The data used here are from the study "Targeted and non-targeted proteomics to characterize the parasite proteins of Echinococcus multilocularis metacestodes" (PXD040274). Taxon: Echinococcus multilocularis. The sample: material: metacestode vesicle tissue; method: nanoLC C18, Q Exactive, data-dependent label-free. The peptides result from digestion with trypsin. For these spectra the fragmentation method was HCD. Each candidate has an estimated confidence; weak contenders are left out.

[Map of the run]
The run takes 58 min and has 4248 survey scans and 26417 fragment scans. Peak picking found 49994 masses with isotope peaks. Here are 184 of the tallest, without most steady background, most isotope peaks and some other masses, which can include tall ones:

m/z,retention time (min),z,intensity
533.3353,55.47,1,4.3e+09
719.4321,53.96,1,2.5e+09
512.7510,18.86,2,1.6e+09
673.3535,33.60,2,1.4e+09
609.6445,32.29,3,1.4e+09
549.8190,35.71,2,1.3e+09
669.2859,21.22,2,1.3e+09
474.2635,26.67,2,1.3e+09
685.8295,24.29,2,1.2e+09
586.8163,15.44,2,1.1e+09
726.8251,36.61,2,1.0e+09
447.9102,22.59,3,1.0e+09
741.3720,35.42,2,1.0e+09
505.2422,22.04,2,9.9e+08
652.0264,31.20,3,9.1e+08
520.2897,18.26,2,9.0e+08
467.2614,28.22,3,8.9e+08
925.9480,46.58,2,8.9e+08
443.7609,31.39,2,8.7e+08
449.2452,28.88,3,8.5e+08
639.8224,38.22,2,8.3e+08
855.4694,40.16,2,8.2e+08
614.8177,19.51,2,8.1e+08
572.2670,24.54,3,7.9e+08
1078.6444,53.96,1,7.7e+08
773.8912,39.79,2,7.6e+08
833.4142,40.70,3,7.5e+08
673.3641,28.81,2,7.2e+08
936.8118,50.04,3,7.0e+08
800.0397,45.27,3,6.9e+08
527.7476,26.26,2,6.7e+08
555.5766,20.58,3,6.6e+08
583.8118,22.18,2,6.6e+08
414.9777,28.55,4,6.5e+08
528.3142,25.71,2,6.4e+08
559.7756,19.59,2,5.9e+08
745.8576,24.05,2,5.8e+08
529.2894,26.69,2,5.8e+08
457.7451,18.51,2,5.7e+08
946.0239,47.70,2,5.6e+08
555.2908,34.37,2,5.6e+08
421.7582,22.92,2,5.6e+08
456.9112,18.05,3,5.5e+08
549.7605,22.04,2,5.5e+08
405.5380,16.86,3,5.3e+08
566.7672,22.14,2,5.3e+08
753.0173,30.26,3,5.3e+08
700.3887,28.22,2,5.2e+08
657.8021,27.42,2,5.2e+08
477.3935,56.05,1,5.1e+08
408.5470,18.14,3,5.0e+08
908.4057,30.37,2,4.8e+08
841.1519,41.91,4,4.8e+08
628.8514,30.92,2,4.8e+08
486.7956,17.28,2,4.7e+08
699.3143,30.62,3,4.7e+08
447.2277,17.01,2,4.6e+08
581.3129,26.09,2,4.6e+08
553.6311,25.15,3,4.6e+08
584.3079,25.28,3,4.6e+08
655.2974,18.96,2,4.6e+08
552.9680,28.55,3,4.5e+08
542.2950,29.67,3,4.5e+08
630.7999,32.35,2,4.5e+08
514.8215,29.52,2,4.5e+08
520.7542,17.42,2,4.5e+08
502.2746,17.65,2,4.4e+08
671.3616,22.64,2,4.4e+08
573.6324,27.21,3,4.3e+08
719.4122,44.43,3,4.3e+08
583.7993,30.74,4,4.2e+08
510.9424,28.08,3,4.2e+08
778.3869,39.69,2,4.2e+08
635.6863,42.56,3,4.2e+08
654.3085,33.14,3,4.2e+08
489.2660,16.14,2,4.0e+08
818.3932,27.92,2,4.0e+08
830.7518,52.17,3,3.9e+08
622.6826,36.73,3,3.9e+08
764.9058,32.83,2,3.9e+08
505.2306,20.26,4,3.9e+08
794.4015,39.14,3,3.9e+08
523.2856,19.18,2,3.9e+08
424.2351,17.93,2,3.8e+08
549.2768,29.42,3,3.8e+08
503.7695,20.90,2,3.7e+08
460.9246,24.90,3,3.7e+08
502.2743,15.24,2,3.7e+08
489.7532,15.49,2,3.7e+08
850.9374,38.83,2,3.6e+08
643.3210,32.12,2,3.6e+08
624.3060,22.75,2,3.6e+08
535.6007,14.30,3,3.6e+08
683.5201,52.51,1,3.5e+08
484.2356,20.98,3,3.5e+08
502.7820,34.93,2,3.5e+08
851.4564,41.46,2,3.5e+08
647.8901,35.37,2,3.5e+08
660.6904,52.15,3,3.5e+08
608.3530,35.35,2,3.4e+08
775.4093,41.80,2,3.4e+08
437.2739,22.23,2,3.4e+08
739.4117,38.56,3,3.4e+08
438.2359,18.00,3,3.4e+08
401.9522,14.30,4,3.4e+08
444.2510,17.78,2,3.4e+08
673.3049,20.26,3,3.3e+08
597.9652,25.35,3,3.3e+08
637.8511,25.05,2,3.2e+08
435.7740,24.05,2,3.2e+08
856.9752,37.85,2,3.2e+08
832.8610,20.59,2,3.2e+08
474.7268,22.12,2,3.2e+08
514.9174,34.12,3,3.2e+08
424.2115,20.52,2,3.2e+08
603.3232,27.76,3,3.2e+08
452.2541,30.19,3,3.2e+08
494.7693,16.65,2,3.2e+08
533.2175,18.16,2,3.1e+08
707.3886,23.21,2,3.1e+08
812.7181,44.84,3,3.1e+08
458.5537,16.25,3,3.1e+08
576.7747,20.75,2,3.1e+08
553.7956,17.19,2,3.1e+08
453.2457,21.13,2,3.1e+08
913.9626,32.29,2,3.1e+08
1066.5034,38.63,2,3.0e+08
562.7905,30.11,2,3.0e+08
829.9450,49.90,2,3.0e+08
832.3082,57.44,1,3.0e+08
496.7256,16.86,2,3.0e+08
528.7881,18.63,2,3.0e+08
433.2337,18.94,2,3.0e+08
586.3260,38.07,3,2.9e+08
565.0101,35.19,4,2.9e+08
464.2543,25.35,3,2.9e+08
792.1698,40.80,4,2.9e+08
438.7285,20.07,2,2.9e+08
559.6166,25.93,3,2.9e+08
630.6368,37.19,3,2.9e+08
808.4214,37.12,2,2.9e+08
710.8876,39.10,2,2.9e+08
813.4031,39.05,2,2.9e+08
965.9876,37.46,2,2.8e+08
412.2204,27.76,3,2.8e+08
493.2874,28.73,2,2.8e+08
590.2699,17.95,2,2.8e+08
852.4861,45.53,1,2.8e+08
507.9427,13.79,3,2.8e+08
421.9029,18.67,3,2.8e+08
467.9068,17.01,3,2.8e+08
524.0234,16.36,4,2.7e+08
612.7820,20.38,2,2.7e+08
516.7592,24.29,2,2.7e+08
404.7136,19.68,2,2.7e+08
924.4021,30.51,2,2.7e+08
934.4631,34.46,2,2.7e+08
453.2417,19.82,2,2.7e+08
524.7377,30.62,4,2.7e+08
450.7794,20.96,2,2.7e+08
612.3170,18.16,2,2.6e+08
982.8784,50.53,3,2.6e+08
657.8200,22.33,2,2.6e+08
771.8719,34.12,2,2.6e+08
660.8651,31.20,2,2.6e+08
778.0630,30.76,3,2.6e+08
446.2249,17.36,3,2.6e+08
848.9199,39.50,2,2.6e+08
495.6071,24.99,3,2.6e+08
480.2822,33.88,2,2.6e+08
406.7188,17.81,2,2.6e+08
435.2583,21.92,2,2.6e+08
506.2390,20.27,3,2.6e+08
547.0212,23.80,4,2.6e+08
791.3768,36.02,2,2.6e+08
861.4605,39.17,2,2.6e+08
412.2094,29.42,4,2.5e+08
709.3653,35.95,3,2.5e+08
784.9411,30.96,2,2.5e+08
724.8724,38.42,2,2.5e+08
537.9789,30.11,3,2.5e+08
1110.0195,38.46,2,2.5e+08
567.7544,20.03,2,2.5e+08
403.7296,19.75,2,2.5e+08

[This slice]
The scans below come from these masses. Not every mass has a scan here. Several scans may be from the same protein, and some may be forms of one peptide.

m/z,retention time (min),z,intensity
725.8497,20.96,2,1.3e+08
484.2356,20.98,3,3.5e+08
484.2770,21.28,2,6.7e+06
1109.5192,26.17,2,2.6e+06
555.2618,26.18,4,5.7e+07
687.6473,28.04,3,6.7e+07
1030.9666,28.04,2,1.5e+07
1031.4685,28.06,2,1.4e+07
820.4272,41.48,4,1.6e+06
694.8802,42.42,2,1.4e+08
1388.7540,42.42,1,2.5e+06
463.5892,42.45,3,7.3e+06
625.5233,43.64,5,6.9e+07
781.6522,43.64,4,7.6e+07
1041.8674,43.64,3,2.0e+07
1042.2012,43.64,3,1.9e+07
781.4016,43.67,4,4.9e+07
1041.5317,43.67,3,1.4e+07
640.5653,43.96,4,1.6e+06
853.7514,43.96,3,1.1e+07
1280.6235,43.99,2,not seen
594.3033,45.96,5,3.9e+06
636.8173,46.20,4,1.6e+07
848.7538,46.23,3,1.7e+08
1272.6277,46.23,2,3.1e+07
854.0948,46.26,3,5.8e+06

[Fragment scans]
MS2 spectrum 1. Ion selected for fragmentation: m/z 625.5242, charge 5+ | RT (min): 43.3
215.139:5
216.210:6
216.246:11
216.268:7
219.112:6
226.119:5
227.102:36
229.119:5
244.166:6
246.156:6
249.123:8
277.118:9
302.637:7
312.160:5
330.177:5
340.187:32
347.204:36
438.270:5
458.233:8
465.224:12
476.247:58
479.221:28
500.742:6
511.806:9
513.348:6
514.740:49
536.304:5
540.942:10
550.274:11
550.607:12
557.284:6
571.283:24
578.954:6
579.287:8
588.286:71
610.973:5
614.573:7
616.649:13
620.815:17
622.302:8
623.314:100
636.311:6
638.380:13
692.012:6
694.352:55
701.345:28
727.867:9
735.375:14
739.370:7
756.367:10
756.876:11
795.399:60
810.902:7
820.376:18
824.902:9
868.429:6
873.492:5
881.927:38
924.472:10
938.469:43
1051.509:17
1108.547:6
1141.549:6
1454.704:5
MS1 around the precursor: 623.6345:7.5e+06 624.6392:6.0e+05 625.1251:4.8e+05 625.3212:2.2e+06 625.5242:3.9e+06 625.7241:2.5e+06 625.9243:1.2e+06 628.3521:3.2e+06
What each peak is:
215.139 int LT
219.112 int AF
227.102 int PE
229.119 int VE
246.156 y2
249.123 int FE-CO
277.118 int FE
312.160 y5²⁺
330.177 y3-NH3
340.187 int IPE
347.204 y3
458.233 y4-H2O
476.247 y4
479.221 b8²⁺
514.740 b9²⁺
550.274 b15³⁺
550.607 b15³⁺ 13C
571.283 b10²⁺
588.286 b16³⁺
620.815 b11²⁺
623.314 y5
694.352 y6
701.345 b19³⁺
727.867 b13²⁺
756.367 b14²⁺
795.399 y7
820.376 b7
824.902 b15²⁺
881.927 b16²⁺
938.469 b17²⁺
1051.509 b19²⁺
1141.549 b10
Likeliest peptide: RVEAFGC(+57.02)HAIVVDGHNIPELLTAFETAR at M+1 (0.99)
Protein: transketolase (EmuJ_000103100, A0A077RCQ5)

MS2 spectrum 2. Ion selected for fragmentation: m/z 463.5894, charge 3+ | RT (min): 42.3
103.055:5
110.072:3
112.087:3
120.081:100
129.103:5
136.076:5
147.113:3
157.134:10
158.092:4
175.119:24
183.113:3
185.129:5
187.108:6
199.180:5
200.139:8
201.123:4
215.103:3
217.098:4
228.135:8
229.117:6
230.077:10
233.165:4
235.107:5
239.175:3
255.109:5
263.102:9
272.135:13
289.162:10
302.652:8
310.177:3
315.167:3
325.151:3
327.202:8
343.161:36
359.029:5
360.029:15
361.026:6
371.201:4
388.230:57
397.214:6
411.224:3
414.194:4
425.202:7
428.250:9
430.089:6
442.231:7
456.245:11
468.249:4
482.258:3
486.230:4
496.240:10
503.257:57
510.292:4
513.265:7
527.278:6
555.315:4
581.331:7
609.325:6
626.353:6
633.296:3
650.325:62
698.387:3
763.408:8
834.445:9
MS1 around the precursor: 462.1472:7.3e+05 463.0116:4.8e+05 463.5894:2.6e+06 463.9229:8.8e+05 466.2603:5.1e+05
What each peak is:
112.087 imm R-NH3
120.081 imm F
157.134 int AI-CO
158.092 y1-NH3
175.119 y1
185.129 int AI
187.108 int DV-CO
200.139 int NL-CO
201.123 a2
215.103 int DV
228.135 int NL
229.117 b2
230.077 int DN
235.107 int FD-CO
263.102 int FD
272.135 y2-NH3
289.162 y2
315.167 a3
325.151 b3-H2O
327.202 int NLV
343.161 b3
371.201 y3-NH3
388.230 y3
428.250 a4
442.231 int DNLV
456.245 b4
486.230 y4-NH3
503.257 y4
555.315 b5
609.325 b6-NH3
626.353 b6
633.296 y5-NH3
650.325 y5
763.408 y6
834.445 y7
Likeliest peptide: LDNLVAIFDVNR (0.99)
Protein: transketolase (EmuJ_000103100, A0A077RCQ5)

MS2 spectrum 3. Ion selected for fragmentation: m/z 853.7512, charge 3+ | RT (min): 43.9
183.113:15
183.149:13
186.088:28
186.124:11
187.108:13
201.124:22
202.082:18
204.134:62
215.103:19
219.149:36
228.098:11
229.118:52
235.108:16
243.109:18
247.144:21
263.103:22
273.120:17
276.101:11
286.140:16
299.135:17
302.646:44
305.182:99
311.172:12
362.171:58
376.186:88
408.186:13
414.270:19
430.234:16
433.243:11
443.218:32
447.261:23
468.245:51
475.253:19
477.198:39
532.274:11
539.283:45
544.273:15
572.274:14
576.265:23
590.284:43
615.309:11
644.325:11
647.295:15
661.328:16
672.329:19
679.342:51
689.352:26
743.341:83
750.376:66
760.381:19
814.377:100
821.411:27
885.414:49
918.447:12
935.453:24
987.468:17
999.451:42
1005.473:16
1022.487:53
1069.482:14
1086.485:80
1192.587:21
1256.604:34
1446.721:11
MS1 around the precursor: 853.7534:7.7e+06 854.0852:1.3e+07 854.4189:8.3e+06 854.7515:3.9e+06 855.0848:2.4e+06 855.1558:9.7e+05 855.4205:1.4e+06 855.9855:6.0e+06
What each peak is:
186.088 int GQ
186.124 y2-H2O
187.108 y2-NH3
201.124 a2
202.082 int SN
204.134 y2
215.103 int VD
219.149 int FV-CO
229.118 b2
235.108 int AY
243.109 int GQG
247.144 int FV
263.103 int DF
273.120 int SNA
276.101 int AGM(+15.99)
286.140 int DVA
305.182 y3
362.171 int DFV
376.186 b3
443.218 y9²⁺
447.261 a4
468.245 y4
475.253 b4
477.198 int DFVD
539.283 y5
572.274 b5-H2O
590.284 b5
679.342 y7-CH4SO
689.352 b6
743.341 y7
750.376 y8-CH4SO
760.381 b7
814.377 y8
821.411 y17²⁺
885.414 y9
918.447 b9
935.453 y10-CH4SO
987.468 b10-H2O
999.451 y10
1005.473 b10
1022.487 y11-CH4SO
1086.485 y11
1256.604 y13
Likeliest peptide: LDFVDVATGSLGQGLSNAAGM(+15.99)AYTGK (0.99)
Protein: transketolase (EmuJ_000103100, A0A077RCQ5)

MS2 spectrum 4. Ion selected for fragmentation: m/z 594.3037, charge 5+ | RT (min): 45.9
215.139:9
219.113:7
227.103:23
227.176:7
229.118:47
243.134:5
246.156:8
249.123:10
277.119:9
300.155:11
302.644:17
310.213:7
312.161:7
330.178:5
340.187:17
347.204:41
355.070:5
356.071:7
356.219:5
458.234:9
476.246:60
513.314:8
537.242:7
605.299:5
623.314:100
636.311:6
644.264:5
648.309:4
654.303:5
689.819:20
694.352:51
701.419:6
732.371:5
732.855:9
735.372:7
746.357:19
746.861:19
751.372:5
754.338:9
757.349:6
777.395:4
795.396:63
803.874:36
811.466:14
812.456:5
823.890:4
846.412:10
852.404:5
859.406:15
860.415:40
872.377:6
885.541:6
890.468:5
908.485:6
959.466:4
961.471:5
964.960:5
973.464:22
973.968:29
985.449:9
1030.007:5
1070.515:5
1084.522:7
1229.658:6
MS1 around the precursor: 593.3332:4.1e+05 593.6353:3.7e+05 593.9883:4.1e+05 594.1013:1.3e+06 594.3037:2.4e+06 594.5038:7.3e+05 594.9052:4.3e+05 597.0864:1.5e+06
What each peak is:
215.139 int LT
219.113 int AF
227.103 int PE
227.176 int LL
229.118 b2
243.134 int EL
246.156 y2
249.123 int FE-CO
277.119 int FE
300.155 b3
312.161 y5²⁺
330.178 y3-NH3
340.187 int IPE
347.204 y3
356.219 int ELL
458.234 y4-H2O
476.246 y4
605.299 y5-H2O
623.314 y5
694.352 y6
777.395 y7-H2O
795.396 y7
803.874 b15²⁺
860.415 b16²⁺
872.377 b8
890.468 y8-H2O
908.485 y8
964.960 b18-NH3²⁺
973.464 b18²⁺
973.968 b18²⁺ 13C
985.449 b9
1030.007 b19²⁺
1084.522 b10
1229.658 y11-H2O
Likeliest peptide: VEAFGC(+57.02)HAIVVDGHNIPELLTAFETAR at M+1 (0.99)
Protein: transketolase (EmuJ_000103100, A0A077RCQ5)

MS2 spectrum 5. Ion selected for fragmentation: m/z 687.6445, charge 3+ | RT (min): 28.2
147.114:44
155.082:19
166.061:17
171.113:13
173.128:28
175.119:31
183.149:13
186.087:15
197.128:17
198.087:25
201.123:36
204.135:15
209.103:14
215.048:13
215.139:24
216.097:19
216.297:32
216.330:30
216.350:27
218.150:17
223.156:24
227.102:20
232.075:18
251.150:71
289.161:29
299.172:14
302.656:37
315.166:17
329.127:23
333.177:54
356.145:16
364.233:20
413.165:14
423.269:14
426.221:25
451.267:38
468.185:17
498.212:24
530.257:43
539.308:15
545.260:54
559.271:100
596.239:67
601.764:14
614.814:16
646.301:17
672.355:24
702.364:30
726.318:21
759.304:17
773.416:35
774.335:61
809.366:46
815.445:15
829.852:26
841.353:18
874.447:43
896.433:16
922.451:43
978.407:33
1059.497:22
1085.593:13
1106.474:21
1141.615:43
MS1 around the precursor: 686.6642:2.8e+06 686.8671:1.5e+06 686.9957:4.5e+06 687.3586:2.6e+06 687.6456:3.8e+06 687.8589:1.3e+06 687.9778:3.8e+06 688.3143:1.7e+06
What each peak is:
171.113 b2
175.119 y1
299.172 b3
498.212 y3
601.764 y9-NH3²⁺
726.318 y5
774.335 y12²⁺
829.852 y13-NH3²⁺
841.353 y6
978.407 y7
1106.474 y8
Likeliest peptide: LGQSQPAC(+57.02)LQHDLDC(+57.02)YR (0.99)
Protein: transketolase (EmuJ_000103100, A0A077RCQ5)

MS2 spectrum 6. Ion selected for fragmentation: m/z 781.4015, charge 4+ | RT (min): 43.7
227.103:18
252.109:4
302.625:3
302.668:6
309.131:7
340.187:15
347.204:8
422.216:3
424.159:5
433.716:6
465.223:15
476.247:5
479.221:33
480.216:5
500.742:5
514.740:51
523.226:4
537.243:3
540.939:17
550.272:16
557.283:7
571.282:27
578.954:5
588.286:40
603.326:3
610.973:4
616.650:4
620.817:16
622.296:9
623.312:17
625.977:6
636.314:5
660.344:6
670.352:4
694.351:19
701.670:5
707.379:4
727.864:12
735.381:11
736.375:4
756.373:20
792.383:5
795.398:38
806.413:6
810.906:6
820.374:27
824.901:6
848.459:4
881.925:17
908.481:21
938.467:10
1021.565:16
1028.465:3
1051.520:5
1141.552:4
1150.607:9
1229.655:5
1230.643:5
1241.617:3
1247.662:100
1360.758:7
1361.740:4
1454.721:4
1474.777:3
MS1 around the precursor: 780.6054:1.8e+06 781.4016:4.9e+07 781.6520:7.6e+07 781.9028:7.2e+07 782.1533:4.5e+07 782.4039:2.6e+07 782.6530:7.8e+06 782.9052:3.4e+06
What each peak is:
227.103 int PE
252.109 int HN
309.131 int GHN
340.187 int IPE
347.204 y3
422.216 int GHNI
424.159 int DGHN
476.247 y4
479.221 b8²⁺
514.740 b9²⁺
550.272 b15³⁺
571.282 b10²⁺
588.286 b16³⁺
603.326 b5
620.817 b11²⁺
623.312 y5
625.977 b17³⁺
660.344 b6
670.352 b12²⁺
694.351 y6
727.864 b13²⁺
756.373 b14²⁺
792.383 a7
795.398 y7
820.374 b7
824.901 b15²⁺
881.925 b16²⁺
908.481 y8
938.467 b17²⁺
1021.565 y9
1028.465 b9
1051.520 b19²⁺
1141.552 b10
1150.607 y10
1229.655 y11-H2O
1230.643 y11-NH3
1247.662 y11
1360.758 y12
1454.721 b13
1474.777 y13
Likeliest peptide: RVEAFGC(+57.02)HAIVVDGHNIPELLTAFETAR (0.99)
Protein: transketolase (EmuJ_000103100, A0A077RCQ5)

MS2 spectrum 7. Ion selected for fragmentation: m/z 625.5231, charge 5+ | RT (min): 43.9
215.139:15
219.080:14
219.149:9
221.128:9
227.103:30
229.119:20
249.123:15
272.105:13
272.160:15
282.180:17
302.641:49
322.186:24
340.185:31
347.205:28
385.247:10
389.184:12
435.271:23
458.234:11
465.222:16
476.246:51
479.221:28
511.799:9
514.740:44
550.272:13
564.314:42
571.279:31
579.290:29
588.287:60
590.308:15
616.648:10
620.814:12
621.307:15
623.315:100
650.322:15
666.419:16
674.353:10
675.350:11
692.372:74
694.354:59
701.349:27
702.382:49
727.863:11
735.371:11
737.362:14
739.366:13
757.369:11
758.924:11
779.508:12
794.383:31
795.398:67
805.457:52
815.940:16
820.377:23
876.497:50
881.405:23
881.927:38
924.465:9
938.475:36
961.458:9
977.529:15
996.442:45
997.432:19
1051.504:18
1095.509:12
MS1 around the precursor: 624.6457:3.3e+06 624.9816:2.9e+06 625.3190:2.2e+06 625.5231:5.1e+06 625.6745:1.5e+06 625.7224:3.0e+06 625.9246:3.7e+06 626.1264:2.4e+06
What each peak is:
215.139 int LT
227.103 int PE
229.119 int VE
322.186 int HAI
340.185 int IPE
347.205 y3
458.234 y4-H2O
476.246 y4
479.221 b8²⁺
514.740 b9²⁺
550.272 b15³⁺
571.279 b10²⁺
588.287 b16³⁺
620.814 b11²⁺
623.315 y5
694.354 y6
701.349 b19³⁺
727.863 b13²⁺
795.398 y7
820.377 b7
881.927 b16²⁺
938.475 b17²⁺
1051.504 b19²⁺
Likeliest peptide: RVEAFGC(+57.02)HAIVVDGHNIPELLTAFETAR at M+1 (0.99)
Protein: transketolase (EmuJ_000103100, A0A077RCQ5)

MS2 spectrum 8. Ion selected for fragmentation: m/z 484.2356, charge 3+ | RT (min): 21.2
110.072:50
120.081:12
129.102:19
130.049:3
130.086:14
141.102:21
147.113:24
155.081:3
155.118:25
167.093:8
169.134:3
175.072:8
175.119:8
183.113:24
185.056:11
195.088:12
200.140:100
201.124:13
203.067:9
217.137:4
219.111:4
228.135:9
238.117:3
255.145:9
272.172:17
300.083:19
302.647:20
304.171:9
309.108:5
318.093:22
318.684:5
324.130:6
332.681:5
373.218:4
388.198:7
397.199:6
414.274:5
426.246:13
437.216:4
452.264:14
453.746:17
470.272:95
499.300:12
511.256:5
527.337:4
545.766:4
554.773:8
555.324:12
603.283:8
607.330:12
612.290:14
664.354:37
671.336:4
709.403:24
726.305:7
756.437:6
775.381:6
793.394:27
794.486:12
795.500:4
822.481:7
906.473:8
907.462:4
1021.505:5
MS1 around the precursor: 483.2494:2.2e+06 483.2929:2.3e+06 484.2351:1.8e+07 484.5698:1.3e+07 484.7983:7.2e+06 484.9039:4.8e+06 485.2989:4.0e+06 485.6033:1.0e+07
What each peak is:
110.072 imm H
167.093 int GH-CO
175.072 int DS-CO
175.119 y1
185.056 int DS-H2O
195.088 int GH
200.140 a2
203.067 int DS
228.135 b2
255.145 y2-NH3
272.172 y2
300.083 int DSD-H2O
304.171 y5²⁺
318.093 int DSD
324.130 int EGH
332.681 y6²⁺
373.218 y3
388.198 y7-H2O²⁺
397.199 y7²⁺
437.216 int LEGH
452.264 y4-H2O
453.746 y8²⁺
470.272 y4
511.256 y9²⁺
545.766 y10-H2O²⁺
554.773 y10²⁺
603.283 y11-H2O²⁺
607.330 y5
612.290 y11²⁺
664.354 y6
775.381 y7-H2O
793.394 y7
906.473 y8
1021.505 y9
Likeliest peptide: NIDSDLEGHPTPR (0.99)
Protein: transketolase (EmuJ_000103100, A0A077RCQ5)

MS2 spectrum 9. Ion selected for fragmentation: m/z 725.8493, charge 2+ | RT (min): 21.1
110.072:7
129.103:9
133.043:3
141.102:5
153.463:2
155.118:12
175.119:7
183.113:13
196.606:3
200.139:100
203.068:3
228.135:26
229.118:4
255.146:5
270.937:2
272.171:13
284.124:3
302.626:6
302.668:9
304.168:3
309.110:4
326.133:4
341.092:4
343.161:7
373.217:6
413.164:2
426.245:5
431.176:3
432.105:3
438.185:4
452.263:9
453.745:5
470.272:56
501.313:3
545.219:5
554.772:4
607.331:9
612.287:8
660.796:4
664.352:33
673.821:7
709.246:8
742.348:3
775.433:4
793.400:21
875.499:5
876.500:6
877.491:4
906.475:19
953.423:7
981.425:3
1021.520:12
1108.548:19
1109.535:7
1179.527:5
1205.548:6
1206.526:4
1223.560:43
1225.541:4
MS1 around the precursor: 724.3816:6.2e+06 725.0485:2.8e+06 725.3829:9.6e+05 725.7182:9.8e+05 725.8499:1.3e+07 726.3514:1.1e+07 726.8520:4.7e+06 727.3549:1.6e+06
Same neutral mass as scan 8, at another charge and at about the same time. The peaks in common include that scan's y4, y5, y6, y7, y8, y8²⁺, y10²⁺ and y11²⁺.
What each peak is:
110.072 imm H
175.119 y1
200.139 a2
203.068 int DS
228.135 b2
229.118 int ID
255.146 y2-NH3
272.171 y2
326.133 b3-NH3
343.161 b3
373.217 y3
413.164 b4-NH3
431.176 int IDSD
452.263 y4-H2O
453.745 y8²⁺
470.272 y4
545.219 b5
554.772 y10²⁺
607.331 y5
612.287 y11²⁺
664.352 y6
793.400 y7
906.475 y8
981.425 b9
1108.548 y10
1179.527 b11
1205.548 y11-H2O
1206.526 y11-NH3
1223.560 y11
Likeliest peptide: NIDSDLEGHPTPR (0.99)
Protein: transketolase (EmuJ_000103100, A0A077RCQ5)

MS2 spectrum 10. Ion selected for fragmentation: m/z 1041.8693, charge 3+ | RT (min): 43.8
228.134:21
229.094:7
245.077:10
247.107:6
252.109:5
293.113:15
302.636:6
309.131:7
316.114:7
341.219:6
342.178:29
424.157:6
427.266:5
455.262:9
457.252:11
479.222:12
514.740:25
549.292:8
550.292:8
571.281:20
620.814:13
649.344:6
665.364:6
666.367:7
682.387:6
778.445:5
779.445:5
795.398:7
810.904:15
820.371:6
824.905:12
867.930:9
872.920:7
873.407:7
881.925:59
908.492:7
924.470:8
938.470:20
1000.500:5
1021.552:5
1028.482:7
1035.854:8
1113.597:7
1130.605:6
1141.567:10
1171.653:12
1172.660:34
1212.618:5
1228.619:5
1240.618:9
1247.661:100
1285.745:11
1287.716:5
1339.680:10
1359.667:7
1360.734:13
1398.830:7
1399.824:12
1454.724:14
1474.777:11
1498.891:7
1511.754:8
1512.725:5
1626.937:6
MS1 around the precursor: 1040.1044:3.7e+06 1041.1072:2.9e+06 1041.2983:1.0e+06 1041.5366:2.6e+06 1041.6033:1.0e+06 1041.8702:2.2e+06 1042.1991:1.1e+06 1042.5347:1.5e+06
What each peak is:
228.134 int NI
252.109 int HN
309.131 int GHN
424.157 int DGHN
479.222 b8²⁺
514.740 b9²⁺
571.281 b10²⁺
620.814 b11²⁺
795.398 y7
820.371 b7
824.905 b15²⁺
872.920 b16-H2O²⁺
873.407 b16-NH3²⁺
881.925 b16²⁺
908.492 y8
938.470 b17²⁺
1021.552 y9
1028.482 b9
1035.854 parent-NH3³⁺
1141.567 b10
1240.618 b11
1247.661 y11
1339.680 b12
1360.734 y12
1454.724 b13
1474.777 y13
1511.754 b14
Likeliest peptide: RVEAFGC(+57.02)HAIVVDGHNIPELLTAFETAR at M+1 (0.99)
Protein: transketolase (EmuJ_000103100, A0A077RCQ5)

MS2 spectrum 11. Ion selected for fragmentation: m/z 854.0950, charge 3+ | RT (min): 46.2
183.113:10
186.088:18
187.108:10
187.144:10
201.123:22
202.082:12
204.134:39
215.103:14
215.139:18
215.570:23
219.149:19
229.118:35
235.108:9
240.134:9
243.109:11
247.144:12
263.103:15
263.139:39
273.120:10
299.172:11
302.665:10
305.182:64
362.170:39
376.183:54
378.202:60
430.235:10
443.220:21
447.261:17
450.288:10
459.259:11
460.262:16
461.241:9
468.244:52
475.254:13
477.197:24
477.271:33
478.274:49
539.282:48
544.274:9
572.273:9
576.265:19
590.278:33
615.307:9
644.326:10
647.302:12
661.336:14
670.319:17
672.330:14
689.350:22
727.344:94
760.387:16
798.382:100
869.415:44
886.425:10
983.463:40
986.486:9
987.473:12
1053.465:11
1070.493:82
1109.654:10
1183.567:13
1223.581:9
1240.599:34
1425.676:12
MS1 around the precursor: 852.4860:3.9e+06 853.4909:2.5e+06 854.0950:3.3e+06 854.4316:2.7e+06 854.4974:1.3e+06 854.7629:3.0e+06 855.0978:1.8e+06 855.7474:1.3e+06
What each peak is:
187.108 y2-NH3
201.123 a2
204.134 y2
229.118 b2
243.109 int GQG
273.120 int SNA
299.172 int LGQ
305.182 y3
362.170 int DFV
376.183 b3
447.261 a4
461.241 int FVDV
468.244 y4
475.254 b4
477.197 int DFVD
539.282 y5
572.273 b5-H2O
590.278 b5
689.350 b6
760.387 b7
987.473 b10-H2O
1223.581 y25²⁺
Likeliest peptide: LDFVDVATGSLGQGLSNAAGM(+15.99)AYTGK at M+1 (0.85)
Protein: transketolase (EmuJ_000103100, A0A077RCQ5)

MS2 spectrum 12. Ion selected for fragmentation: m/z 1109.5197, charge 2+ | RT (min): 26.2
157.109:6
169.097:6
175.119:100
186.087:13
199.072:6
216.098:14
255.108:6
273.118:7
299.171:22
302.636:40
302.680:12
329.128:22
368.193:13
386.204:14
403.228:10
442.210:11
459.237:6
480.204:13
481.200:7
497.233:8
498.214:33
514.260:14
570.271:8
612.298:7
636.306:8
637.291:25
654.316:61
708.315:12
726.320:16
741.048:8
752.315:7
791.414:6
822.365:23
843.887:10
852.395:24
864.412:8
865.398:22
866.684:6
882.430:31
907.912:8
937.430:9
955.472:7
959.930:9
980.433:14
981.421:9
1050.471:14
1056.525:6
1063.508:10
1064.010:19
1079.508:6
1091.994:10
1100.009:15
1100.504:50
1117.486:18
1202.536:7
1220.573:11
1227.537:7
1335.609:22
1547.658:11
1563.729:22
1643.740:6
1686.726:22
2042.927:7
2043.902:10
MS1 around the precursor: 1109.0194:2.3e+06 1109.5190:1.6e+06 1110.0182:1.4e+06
What each peak is:
157.109 y1-H2O
169.097 int PA
175.119 y1
186.087 int GQ
216.098 int QS
255.108 int GQS-H2O
273.118 int GQS
299.171 b3
329.128 int PAC(+57.02)
368.193 b4-H2O
386.204 b4
442.210 int PAC(+57.02)L
480.204 int C(+57.02)YR
497.233 b5-NH3
514.260 b5
570.271 int PAC(+57.02)LQ
636.306 y4-H2O
637.291 y4-NH3
654.316 y4
752.315 y5-NH3
843.887 y13-NH3²⁺
852.395 y13²⁺
864.412 y6-H2O
865.398 y6-NH3
882.430 y6
907.912 y14-NH3²⁺
955.472 b9
959.930 y15²⁺
980.433 y7-NH3
1100.009 parent-H2O²⁺
1100.504 parent-NH3²⁺
1117.486 y8-NH3
1220.573 b11
1335.609 b12
1563.729 b14
1686.726 y13-NH3
2042.927 b17
Likeliest peptide: LGQSQPAC(+57.02)LQHDLDC(+57.02)YRR at M+1 (0.90)
Protein: transketolase (EmuJ_000103100, A0A077RCQ5)

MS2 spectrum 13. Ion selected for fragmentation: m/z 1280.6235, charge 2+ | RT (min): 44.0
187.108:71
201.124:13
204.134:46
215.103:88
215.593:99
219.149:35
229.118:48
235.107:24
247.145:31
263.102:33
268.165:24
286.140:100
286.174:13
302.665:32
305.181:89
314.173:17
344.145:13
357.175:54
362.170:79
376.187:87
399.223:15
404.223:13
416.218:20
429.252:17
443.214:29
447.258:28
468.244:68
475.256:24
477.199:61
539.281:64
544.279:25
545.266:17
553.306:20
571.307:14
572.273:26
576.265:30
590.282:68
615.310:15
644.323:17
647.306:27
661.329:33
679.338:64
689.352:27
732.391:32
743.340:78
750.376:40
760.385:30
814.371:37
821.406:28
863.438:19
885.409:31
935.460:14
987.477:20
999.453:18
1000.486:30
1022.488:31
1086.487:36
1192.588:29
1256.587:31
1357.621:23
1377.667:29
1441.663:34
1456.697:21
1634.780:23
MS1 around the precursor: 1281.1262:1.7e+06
What each peak is:
187.108 y2-NH3
201.124 a2
204.134 y2
215.103 int VD
219.149 int FV-CO
229.118 b2
235.107 int AY
247.145 int FV
263.102 int DF
286.140 int DVA
305.181 y3
314.173 int VDV
362.170 int DFV
376.187 b3
447.258 a4
468.244 y4
475.256 b4
477.199 int DFVD
539.281 y5
572.273 b5-H2O
590.282 b5
679.338 y7-CH4SO
689.352 b6
732.391 a7
743.340 y7
750.376 y8-CH4SO
760.385 b7
814.371 y8
821.406 y17²⁺
885.409 y9
935.460 y10-CH4SO
987.477 b10-H2O
999.453 y10
1022.488 y11-CH4SO
1086.487 y11
1192.588 y13-CH4SO
1256.587 y13
1377.667 y15-CH4SO
1441.663 y15
Likeliest peptide: LDFVDVATGSLGQGLSNAAGM(+15.99)AYTGK at M+1 (0.99)
Protein: transketolase (EmuJ_000103100, A0A077RCQ5)

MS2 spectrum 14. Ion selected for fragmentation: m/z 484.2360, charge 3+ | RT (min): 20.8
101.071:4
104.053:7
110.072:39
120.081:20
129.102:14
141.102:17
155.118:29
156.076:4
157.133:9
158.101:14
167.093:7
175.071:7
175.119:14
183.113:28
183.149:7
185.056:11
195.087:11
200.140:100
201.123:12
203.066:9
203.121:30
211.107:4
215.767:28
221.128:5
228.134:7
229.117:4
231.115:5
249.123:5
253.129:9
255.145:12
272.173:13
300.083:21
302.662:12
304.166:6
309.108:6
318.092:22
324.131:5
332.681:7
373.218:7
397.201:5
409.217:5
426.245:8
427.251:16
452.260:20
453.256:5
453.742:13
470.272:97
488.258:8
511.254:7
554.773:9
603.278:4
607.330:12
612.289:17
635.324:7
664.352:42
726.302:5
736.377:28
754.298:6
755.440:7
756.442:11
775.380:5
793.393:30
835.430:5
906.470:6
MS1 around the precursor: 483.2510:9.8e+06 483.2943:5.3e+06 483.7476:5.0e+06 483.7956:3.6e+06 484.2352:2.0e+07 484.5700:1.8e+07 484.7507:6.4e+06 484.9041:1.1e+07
Same precursor as scan 8 and at about the same time. Shared peaks include scan 8's y6²⁺, y7, y7²⁺, y8, y8²⁺, y9²⁺, y10²⁺ and y11²⁺.
What each peak is:
110.072 imm H
167.093 int GH-CO
175.071 int DS-CO
175.119 y1
185.056 int DS-H2O
195.087 int GH
200.140 a2
201.123 int ID-CO
203.066 int DS
211.107 b2-NH3
228.134 b2
229.117 int ID
255.145 y2-NH3
272.173 y2
300.083 int DSD-H2O
304.166 y5²⁺
318.092 int DSD
324.131 int EGH
332.681 y6²⁺
373.218 y3
397.201 y7²⁺
452.260 y4-H2O
453.742 y8²⁺
470.272 y4
511.254 y9²⁺
554.773 y10²⁺
603.278 y11-H2O²⁺
607.330 y5
612.289 y11²⁺
664.352 y6
775.380 y7-H2O
793.393 y7
906.470 y8
Likeliest peptide: NIDSDLEGHPTPR (0.99)
Protein: transketolase (EmuJ_000103100, A0A077RCQ5)

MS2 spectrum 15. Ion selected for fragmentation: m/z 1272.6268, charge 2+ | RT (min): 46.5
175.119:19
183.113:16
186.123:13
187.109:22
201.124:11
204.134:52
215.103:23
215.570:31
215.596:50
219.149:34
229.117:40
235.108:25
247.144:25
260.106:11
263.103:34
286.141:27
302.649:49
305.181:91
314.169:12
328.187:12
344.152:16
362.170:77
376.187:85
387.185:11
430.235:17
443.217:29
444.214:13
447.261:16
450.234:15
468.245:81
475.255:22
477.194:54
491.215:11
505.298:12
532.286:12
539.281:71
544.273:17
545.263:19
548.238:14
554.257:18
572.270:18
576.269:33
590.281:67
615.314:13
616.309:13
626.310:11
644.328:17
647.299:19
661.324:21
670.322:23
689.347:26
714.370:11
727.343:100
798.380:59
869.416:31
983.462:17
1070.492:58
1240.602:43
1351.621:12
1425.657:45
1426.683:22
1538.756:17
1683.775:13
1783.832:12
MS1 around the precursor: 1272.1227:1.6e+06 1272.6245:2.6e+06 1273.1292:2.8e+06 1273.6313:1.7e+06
What each peak is:
186.123 y2-H2O
187.109 y2-NH3
201.124 a2
204.134 y2
215.103 int VD
219.149 int FV-CO
229.117 b2
235.108 int AY
247.144 int FV
260.106 int AGM
263.103 int DF
286.141 int DVA
305.181 y3
314.169 int VDV
362.170 int DFV
376.187 b3
387.185 int DVAT
447.261 a4
450.234 y4-H2O
468.245 y4
475.255 b4
477.194 int DFVD
539.281 y5
572.270 b5-H2O
590.281 b5
670.322 y6
689.347 b6
727.343 y7
798.380 y8
869.416 y9
983.462 y10
1070.492 y11
1240.602 y13
1351.621 y14-NH3
1538.756 y16
Likeliest peptide: LDFVDVATGSLGQGLSNAAGMAYTGK at M+1 (0.99)
Protein: transketolase (EmuJ_000103100, A0A077RCQ5)

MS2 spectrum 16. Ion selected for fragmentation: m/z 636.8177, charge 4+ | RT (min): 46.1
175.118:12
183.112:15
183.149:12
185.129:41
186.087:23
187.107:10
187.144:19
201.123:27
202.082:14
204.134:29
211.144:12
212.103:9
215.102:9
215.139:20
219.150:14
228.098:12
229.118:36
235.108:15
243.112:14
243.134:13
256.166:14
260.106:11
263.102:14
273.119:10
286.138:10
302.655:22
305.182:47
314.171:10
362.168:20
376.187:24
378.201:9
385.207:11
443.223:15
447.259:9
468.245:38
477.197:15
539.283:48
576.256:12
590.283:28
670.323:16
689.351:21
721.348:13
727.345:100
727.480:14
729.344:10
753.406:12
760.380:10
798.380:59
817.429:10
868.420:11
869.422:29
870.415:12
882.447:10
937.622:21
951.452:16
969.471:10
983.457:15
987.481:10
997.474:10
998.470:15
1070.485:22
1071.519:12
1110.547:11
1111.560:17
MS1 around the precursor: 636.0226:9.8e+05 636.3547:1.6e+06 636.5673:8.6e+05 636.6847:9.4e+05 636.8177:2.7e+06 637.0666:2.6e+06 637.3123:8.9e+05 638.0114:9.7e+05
What each peak is:
186.087 int GQ
187.107 y2-NH3
201.123 a2
202.082 int SN
204.134 y2
215.102 int VD
229.118 b2
235.108 int AY
260.106 int AGM
263.102 int DF
273.119 int SNA
286.138 int DVA
305.182 y3
314.171 int VDV
376.187 b3
385.207 int VDVA
468.245 y4
477.197 int DFVD
539.283 y5
590.283 b5
670.323 y6
689.351 b6
727.345 y7
798.380 y8
869.422 y9
983.457 y10
987.481 b10-H2O
1070.485 y11
Likeliest peptide: LDFVDVATGSLGQGLSNAAGMAYTGK at M+1 (0.99)
Protein: transketolase (EmuJ_000103100, A0A077RCQ5)

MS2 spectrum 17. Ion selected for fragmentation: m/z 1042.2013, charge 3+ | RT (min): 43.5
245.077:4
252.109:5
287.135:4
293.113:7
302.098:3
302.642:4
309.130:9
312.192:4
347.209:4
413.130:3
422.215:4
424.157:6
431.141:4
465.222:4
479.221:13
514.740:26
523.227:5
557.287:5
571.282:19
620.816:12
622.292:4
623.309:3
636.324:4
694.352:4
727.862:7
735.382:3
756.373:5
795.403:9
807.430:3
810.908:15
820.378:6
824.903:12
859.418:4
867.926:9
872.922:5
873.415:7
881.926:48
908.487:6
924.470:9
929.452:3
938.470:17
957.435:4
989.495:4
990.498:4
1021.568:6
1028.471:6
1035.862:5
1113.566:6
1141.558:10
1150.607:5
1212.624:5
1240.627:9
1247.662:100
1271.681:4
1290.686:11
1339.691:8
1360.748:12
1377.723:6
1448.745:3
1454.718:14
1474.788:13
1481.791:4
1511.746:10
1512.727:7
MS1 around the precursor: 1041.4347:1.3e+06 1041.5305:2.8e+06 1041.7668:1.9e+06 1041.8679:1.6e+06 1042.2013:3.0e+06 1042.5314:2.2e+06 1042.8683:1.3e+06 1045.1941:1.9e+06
What each peak is:
252.109 int HN
309.130 int GHN
422.215 int GHNI
424.157 int DGHN
479.221 b8²⁺
514.740 b9²⁺
571.282 b10²⁺
620.816 b11²⁺
623.309 y5
694.352 y6
727.862 b13²⁺
756.373 b14²⁺
795.403 y7
820.378 b7
824.903 b15²⁺
872.922 b16-H2O²⁺
873.415 b16-NH3²⁺
881.926 b16²⁺
908.487 y8
938.470 b17²⁺
957.435 b8
989.495 y27³⁺
1021.568 y9
1028.471 b9
1035.862 parent-NH3³⁺
1113.566 a10
1141.558 b10
1150.607 y10
1212.624 a11
1240.627 b11
1247.662 y11
1339.691 b12
1360.748 y12
1454.718 b13
1474.788 y13
1511.746 b14
Likeliest peptide: RVEAFGC(+57.02)HAIVVDGHNIPELLTAFETAR at M+2 (0.99)
Protein: transketolase (EmuJ_000103100, A0A077RCQ5)

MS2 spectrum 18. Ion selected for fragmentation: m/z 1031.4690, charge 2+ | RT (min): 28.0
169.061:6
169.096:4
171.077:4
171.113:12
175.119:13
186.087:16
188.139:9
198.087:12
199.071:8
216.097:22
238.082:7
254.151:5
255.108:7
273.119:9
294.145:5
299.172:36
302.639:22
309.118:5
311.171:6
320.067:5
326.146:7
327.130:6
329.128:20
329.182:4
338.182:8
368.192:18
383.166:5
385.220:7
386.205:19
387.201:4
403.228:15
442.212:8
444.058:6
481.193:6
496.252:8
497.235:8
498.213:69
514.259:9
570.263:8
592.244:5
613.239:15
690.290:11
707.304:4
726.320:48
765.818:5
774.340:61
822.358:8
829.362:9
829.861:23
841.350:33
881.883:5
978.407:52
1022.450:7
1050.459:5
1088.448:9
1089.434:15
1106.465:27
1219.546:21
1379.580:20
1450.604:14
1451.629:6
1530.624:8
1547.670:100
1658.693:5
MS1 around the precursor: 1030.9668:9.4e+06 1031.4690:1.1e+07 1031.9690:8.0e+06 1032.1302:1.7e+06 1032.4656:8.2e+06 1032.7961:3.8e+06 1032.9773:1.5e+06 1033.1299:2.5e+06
What each peak is:
169.096 int PA
171.113 b2
175.119 y1
186.087 int GQ
198.087 int QS-H2O
216.097 int QS
255.108 int GQS-H2O
273.119 int GQS
299.172 b3
329.128 int PAC(+57.02)
338.182 y2
368.192 b4-H2O
386.205 b4
442.212 int PAC(+57.02)L
496.252 b5-H2O
497.235 b5-NH3
498.213 y3
514.259 b5
613.239 y4
690.290 y10²⁺
726.320 y5
765.818 y12-NH3²⁺
774.340 y12²⁺
829.362 y13-H2O²⁺
829.861 y13-NH3²⁺
841.350 y6
881.883 y14²⁺
978.407 y7
1022.450 parent-NH3²⁺
1088.448 y8-H2O
1089.434 y8-NH3
1106.465 y8
1219.546 y9
1379.580 y10
1450.604 y11
1547.670 y12
1658.693 y13-NH3
Likeliest peptide: LGQSQPAC(+57.02)LQHDLDC(+57.02)YR at M+1 (0.99)
Protein: transketolase (EmuJ_000103100, A0A077RCQ5)

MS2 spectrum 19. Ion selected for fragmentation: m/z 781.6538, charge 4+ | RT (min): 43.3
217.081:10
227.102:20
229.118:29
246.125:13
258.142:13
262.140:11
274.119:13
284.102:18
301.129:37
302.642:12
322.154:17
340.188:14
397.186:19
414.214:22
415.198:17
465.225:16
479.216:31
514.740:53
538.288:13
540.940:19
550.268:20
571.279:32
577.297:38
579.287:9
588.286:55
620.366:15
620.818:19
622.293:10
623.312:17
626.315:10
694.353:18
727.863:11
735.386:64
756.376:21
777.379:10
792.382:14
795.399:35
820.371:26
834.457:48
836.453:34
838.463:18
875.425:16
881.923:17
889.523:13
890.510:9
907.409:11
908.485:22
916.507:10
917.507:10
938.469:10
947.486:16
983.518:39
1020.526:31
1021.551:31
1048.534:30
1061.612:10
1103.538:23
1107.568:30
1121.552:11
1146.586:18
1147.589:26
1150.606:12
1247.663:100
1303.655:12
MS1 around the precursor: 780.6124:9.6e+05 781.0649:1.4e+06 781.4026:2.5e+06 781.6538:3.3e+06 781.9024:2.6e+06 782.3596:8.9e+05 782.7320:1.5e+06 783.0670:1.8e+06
What each peak is:
340.188 int IPE
414.214 b11³⁺
479.216 b8²⁺
514.740 b9²⁺
550.268 b15³⁺
571.279 b10²⁺
588.286 b16³⁺
620.818 b11²⁺
623.312 y5
694.353 y6
727.863 b13²⁺
756.376 b14²⁺
777.379 y7-H2O
792.382 a7
795.399 y7
820.371 b7
881.923 b16²⁺
908.485 y8
938.469 b17²⁺
1021.551 y9
1150.606 y10
1247.663 y11
Likeliest peptide: RVEAFGC(+57.02)HAIVVDGHNIPELLTAFETAR at M+1 (0.99)
Protein: transketolase (EmuJ_000103100, A0A077RCQ5)

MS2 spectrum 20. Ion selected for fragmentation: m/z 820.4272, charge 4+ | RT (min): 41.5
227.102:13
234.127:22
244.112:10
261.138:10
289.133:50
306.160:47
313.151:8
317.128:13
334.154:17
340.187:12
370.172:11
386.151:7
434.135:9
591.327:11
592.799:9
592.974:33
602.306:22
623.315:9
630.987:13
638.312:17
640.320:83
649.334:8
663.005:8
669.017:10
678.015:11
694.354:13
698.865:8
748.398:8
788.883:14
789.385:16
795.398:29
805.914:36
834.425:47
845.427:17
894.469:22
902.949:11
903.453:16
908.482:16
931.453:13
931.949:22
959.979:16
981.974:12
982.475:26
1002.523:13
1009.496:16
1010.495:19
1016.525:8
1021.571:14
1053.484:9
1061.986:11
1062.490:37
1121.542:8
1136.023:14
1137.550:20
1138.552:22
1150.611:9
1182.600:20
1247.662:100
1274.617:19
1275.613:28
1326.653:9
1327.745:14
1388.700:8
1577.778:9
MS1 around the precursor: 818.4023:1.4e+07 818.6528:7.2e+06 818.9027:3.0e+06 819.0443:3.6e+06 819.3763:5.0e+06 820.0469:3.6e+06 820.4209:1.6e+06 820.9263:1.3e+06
Relative to scan 6, this peptide measures about 156.10 Da heavier. Shared peaks include scan 6's y5, y6, y7, y8, y9, y10 and y11. Moved by the same mass, divided by the ion's charge: scan 6's b10²⁺ to 649.334 (b11²⁺ here), b11²⁺ to 698.865 (b12²⁺ here), b12²⁺ to 748.398 (b13²⁺ here), b13²⁺ to 805.914 (b14²⁺ here), b14²⁺ to 834.425 (b15²⁺ here).
What each peak is:
340.187 int IPE
602.306 b16³⁺
623.315 y5
640.320 b17³⁺
649.334 b11²⁺
678.015 b18³⁺
694.354 y6
698.865 b12²⁺
748.398 b13²⁺
795.398 y7
805.914 b14²⁺
834.425 b15²⁺
902.949 b16²⁺
903.453 b16²⁺ 13C
908.482 y8
959.979 b17²⁺
1016.525 b18²⁺
1021.571 y9
1150.611 y10
1247.662 y11
Likeliest peptide: RRVEAFGC(+57.02)HAIVVDGHNIPELLTAFETAR (0.99)
Protein: transketolase (EmuJ_000103100, A0A077RCQ5)

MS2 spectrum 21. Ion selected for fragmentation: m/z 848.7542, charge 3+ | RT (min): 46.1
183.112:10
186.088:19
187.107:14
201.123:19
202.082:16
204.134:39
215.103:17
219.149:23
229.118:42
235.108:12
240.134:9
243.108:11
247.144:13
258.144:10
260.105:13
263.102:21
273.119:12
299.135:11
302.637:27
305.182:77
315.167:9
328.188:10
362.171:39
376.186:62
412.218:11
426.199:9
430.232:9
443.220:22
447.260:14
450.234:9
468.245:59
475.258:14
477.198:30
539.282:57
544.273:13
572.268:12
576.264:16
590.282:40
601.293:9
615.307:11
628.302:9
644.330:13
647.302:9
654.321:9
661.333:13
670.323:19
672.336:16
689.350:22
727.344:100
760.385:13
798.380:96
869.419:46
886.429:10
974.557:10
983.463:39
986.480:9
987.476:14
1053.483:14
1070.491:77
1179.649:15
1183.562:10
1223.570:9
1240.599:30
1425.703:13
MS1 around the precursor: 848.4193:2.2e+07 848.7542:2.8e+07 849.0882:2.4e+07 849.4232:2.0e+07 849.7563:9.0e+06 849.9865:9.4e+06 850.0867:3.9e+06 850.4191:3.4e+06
What each peak is:
186.088 int GQ
187.107 y2-NH3
201.123 a2
202.082 int SN
204.134 y2
215.103 int VD
219.149 int FV-CO
229.118 b2
235.108 int AY
240.134 int GSL-H2O
243.108 int GQG
247.144 int FV
258.144 int GSL
260.105 int AGM
263.102 int DF
273.119 int SNA
305.182 y3
315.167 int LSN
362.171 int DFV
376.186 b3
447.260 a4
450.234 y4-H2O
468.245 y4
475.258 b4
477.198 int DFVD
539.282 y5
572.268 b5-H2O
590.282 b5
670.323 y6
689.350 b6
727.344 y7
760.385 b7
798.380 y8
869.419 y9
983.463 y10
987.476 b10-H2O
1070.491 y11
1223.570 y13-NH3
1240.599 y13
Likeliest peptide: LDFVDVATGSLGQGLSNAAGMAYTGK at M+1 (0.99)
Protein: transketolase (EmuJ_000103100, A0A077RCQ5)

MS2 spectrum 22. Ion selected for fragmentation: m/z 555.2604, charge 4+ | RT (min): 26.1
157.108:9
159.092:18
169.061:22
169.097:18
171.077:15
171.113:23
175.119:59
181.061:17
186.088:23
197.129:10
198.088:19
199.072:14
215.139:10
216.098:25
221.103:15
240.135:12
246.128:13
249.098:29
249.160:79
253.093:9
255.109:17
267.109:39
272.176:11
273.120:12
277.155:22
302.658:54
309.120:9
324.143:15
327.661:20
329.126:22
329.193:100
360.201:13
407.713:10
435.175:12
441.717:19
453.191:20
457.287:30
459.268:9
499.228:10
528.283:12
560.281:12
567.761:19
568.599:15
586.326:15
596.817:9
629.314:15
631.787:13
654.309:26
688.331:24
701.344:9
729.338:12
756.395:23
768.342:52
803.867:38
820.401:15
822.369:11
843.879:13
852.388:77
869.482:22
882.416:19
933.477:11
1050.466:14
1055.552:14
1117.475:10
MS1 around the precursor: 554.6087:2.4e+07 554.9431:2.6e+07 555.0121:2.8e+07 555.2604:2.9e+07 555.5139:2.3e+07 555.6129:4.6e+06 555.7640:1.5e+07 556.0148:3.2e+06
What each peak is:
157.108 y1-H2O
171.113 b2
175.119 y1
255.109 int GQS-H2O
273.120 int GQS
327.661 y4²⁺
329.126 int PAC(+57.02)
441.717 y6²⁺
499.228 y7²⁺
567.761 y8²⁺
568.599 y13³⁺
631.787 y9²⁺
654.309 y4
688.331 y10²⁺
768.342 y11²⁺
803.867 y12²⁺
843.879 y13-NH3²⁺
852.388 y13²⁺
882.416 y6
1117.475 y8-NH3
Likeliest peptide: LGQSQPAC(+57.02)LQHDLDC(+57.02)YRR at M+1 (0.45); else LGQ(+0.98)SQPAC(+57.02)LQHDLDC(+57.02)YRR (0.25); else LGQSQ(+0.98)PAC(+57.02)LQHDLDC(+57.02)YRR (0.20)
A deamidated peptide is hard to tell from a heavier isotope of the unmodified one.
Protein: transketolase (EmuJ_000103100, A0A077RCQ5)

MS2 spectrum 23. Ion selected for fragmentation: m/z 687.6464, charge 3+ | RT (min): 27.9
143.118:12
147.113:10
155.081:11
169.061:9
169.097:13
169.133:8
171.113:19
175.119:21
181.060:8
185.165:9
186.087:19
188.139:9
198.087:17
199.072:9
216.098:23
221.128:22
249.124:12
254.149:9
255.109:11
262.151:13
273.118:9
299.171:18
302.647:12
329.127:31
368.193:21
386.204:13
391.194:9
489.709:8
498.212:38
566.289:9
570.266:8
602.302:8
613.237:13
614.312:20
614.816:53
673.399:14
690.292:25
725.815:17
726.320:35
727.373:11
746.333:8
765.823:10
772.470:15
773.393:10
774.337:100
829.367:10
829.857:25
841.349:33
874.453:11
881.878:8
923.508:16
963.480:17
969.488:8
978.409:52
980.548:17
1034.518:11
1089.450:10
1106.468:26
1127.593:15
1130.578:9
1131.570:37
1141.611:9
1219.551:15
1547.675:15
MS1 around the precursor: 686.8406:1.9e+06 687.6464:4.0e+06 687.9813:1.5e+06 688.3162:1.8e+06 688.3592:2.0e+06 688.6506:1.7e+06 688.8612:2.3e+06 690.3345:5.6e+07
The same precursor as scan 5 and at about the same time. The peaks in common include scan 5's b3, y1, y3, y5, y6, y7, y8 and y12²⁺.
What each peak is:
143.118 a2
169.097 int PA
171.113 b2
175.119 y1
186.087 int GQ
198.087 int QS-H2O
216.098 int QS
255.109 int GQS-H2O
273.118 int GQS
299.171 b3
329.127 int PAC(+57.02)
368.193 b4-H2O
386.204 b4
489.709 y7²⁺
498.212 y3
570.266 int PAC(+57.02)LQ
613.237 y4
690.292 y10²⁺
725.815 y11²⁺
726.320 y5
765.823 y12-NH3²⁺
774.337 y12²⁺
829.367 y13-H2O²⁺
829.857 y13-NH3²⁺
841.349 y6
881.878 y14²⁺
978.409 y7
1089.450 y8-NH3
1106.468 y8
1219.551 y9
1547.675 y12
Likeliest peptide: LGQSQPAC(+57.02)LQHDLDC(+57.02)YR (0.99)
Protein: transketolase (EmuJ_000103100, A0A077RCQ5)

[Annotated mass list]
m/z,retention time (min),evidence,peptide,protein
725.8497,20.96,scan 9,NIDSDLEGHPTPR,transketolase (A0A077RCQ5)
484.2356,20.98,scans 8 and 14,NIDSDLEGHPTPR,transketolase (A0A077RCQ5)
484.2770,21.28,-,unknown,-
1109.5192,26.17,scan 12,LGQSQPAC(+57.02)LQHDLDC(+57.02)YRR at M+1,transketolase (A0A077RCQ5)
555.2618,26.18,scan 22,LGQSQPAC(+57.02)LQHDLDC(+57.02)YRR at M+1 (uncertain),transketolase (A0A077RCQ5)
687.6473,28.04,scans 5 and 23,LGQSQPAC(+57.02)LQHDLDC(+57.02)YR,transketolase (A0A077RCQ5)
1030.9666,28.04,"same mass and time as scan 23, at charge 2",LGQSQPAC(+57.02)LQHDLDC(+57.02)YR,transketolase (A0A077RCQ5)
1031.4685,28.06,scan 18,LGQSQPAC(+57.02)LQHDLDC(+57.02)YR at M+1,transketolase (A0A077RCQ5)
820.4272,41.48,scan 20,RRVEAFGC(+57.02)HAIVVDGHNIPELLTAFETAR,transketolase (A0A077RCQ5)
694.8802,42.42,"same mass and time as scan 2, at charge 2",LDNLVAIFDVNR,transketolase (A0A077RCQ5)
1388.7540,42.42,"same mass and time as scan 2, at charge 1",LDNLVAIFDVNR,transketolase (A0A077RCQ5)
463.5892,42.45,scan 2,LDNLVAIFDVNR,transketolase (A0A077RCQ5)
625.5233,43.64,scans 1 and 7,RVEAFGC(+57.02)HAIVVDGHNIPELLTAFETAR at M+1,transketolase (A0A077RCQ5)
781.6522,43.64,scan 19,RVEAFGC(+57.02)HAIVVDGHNIPELLTAFETAR at M+1,transketolase (A0A077RCQ5)
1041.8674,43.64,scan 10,RVEAFGC(+57.02)HAIVVDGHNIPELLTAFETAR at M+1,transketolase (A0A077RCQ5)
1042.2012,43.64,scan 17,RVEAFGC(+57.02)HAIVVDGHNIPELLTAFETAR at M+2,transketolase (A0A077RCQ5)
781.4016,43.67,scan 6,RVEAFGC(+57.02)HAIVVDGHNIPELLTAFETAR,transketolase (A0A077RCQ5)
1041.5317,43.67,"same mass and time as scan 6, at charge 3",RVEAFGC(+57.02)HAIVVDGHNIPELLTAFETAR,transketolase (A0A077RCQ5)
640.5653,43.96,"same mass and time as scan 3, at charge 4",LDFVDVATGSLGQGLSNAAGM(+15.99)AYTGK,transketolase (A0A077RCQ5)
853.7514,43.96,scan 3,LDFVDVATGSLGQGLSNAAGM(+15.99)AYTGK,transketolase (A0A077RCQ5)
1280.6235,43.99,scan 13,LDFVDVATGSLGQGLSNAAGM(+15.99)AYTGK at M+1,transketolase (A0A077RCQ5)
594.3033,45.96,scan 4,VEAFGC(+57.02)HAIVVDGHNIPELLTAFETAR at M+1,transketolase (A0A077RCQ5)
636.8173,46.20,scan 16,LDFVDVATGSLGQGLSNAAGMAYTGK at M+1,transketolase (A0A077RCQ5)
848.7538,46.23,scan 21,LDFVDVATGSLGQGLSNAAGMAYTGK at M+1,transketolase (A0A077RCQ5)
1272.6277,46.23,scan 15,LDFVDVATGSLGQGLSNAAGMAYTGK at M+1,transketolase (A0A077RCQ5)
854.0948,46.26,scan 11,LDFVDVATGSLGQGLSNAAGM(+15.99)AYTGK at M+1,transketolase (A0A077RCQ5)

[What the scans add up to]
- Scans 1, 2, 3, 4, 5, 6, 7, 8, 9, 10, 11, 12, 13, 14, 15, 16, 17, 18, 19, 20, 21, 22 and 23: 8 peptides of transketolase (EmuJ_000103100, A0A077RCQ5). These scans cover residues 95-133 and 168-225 of its 625 residues.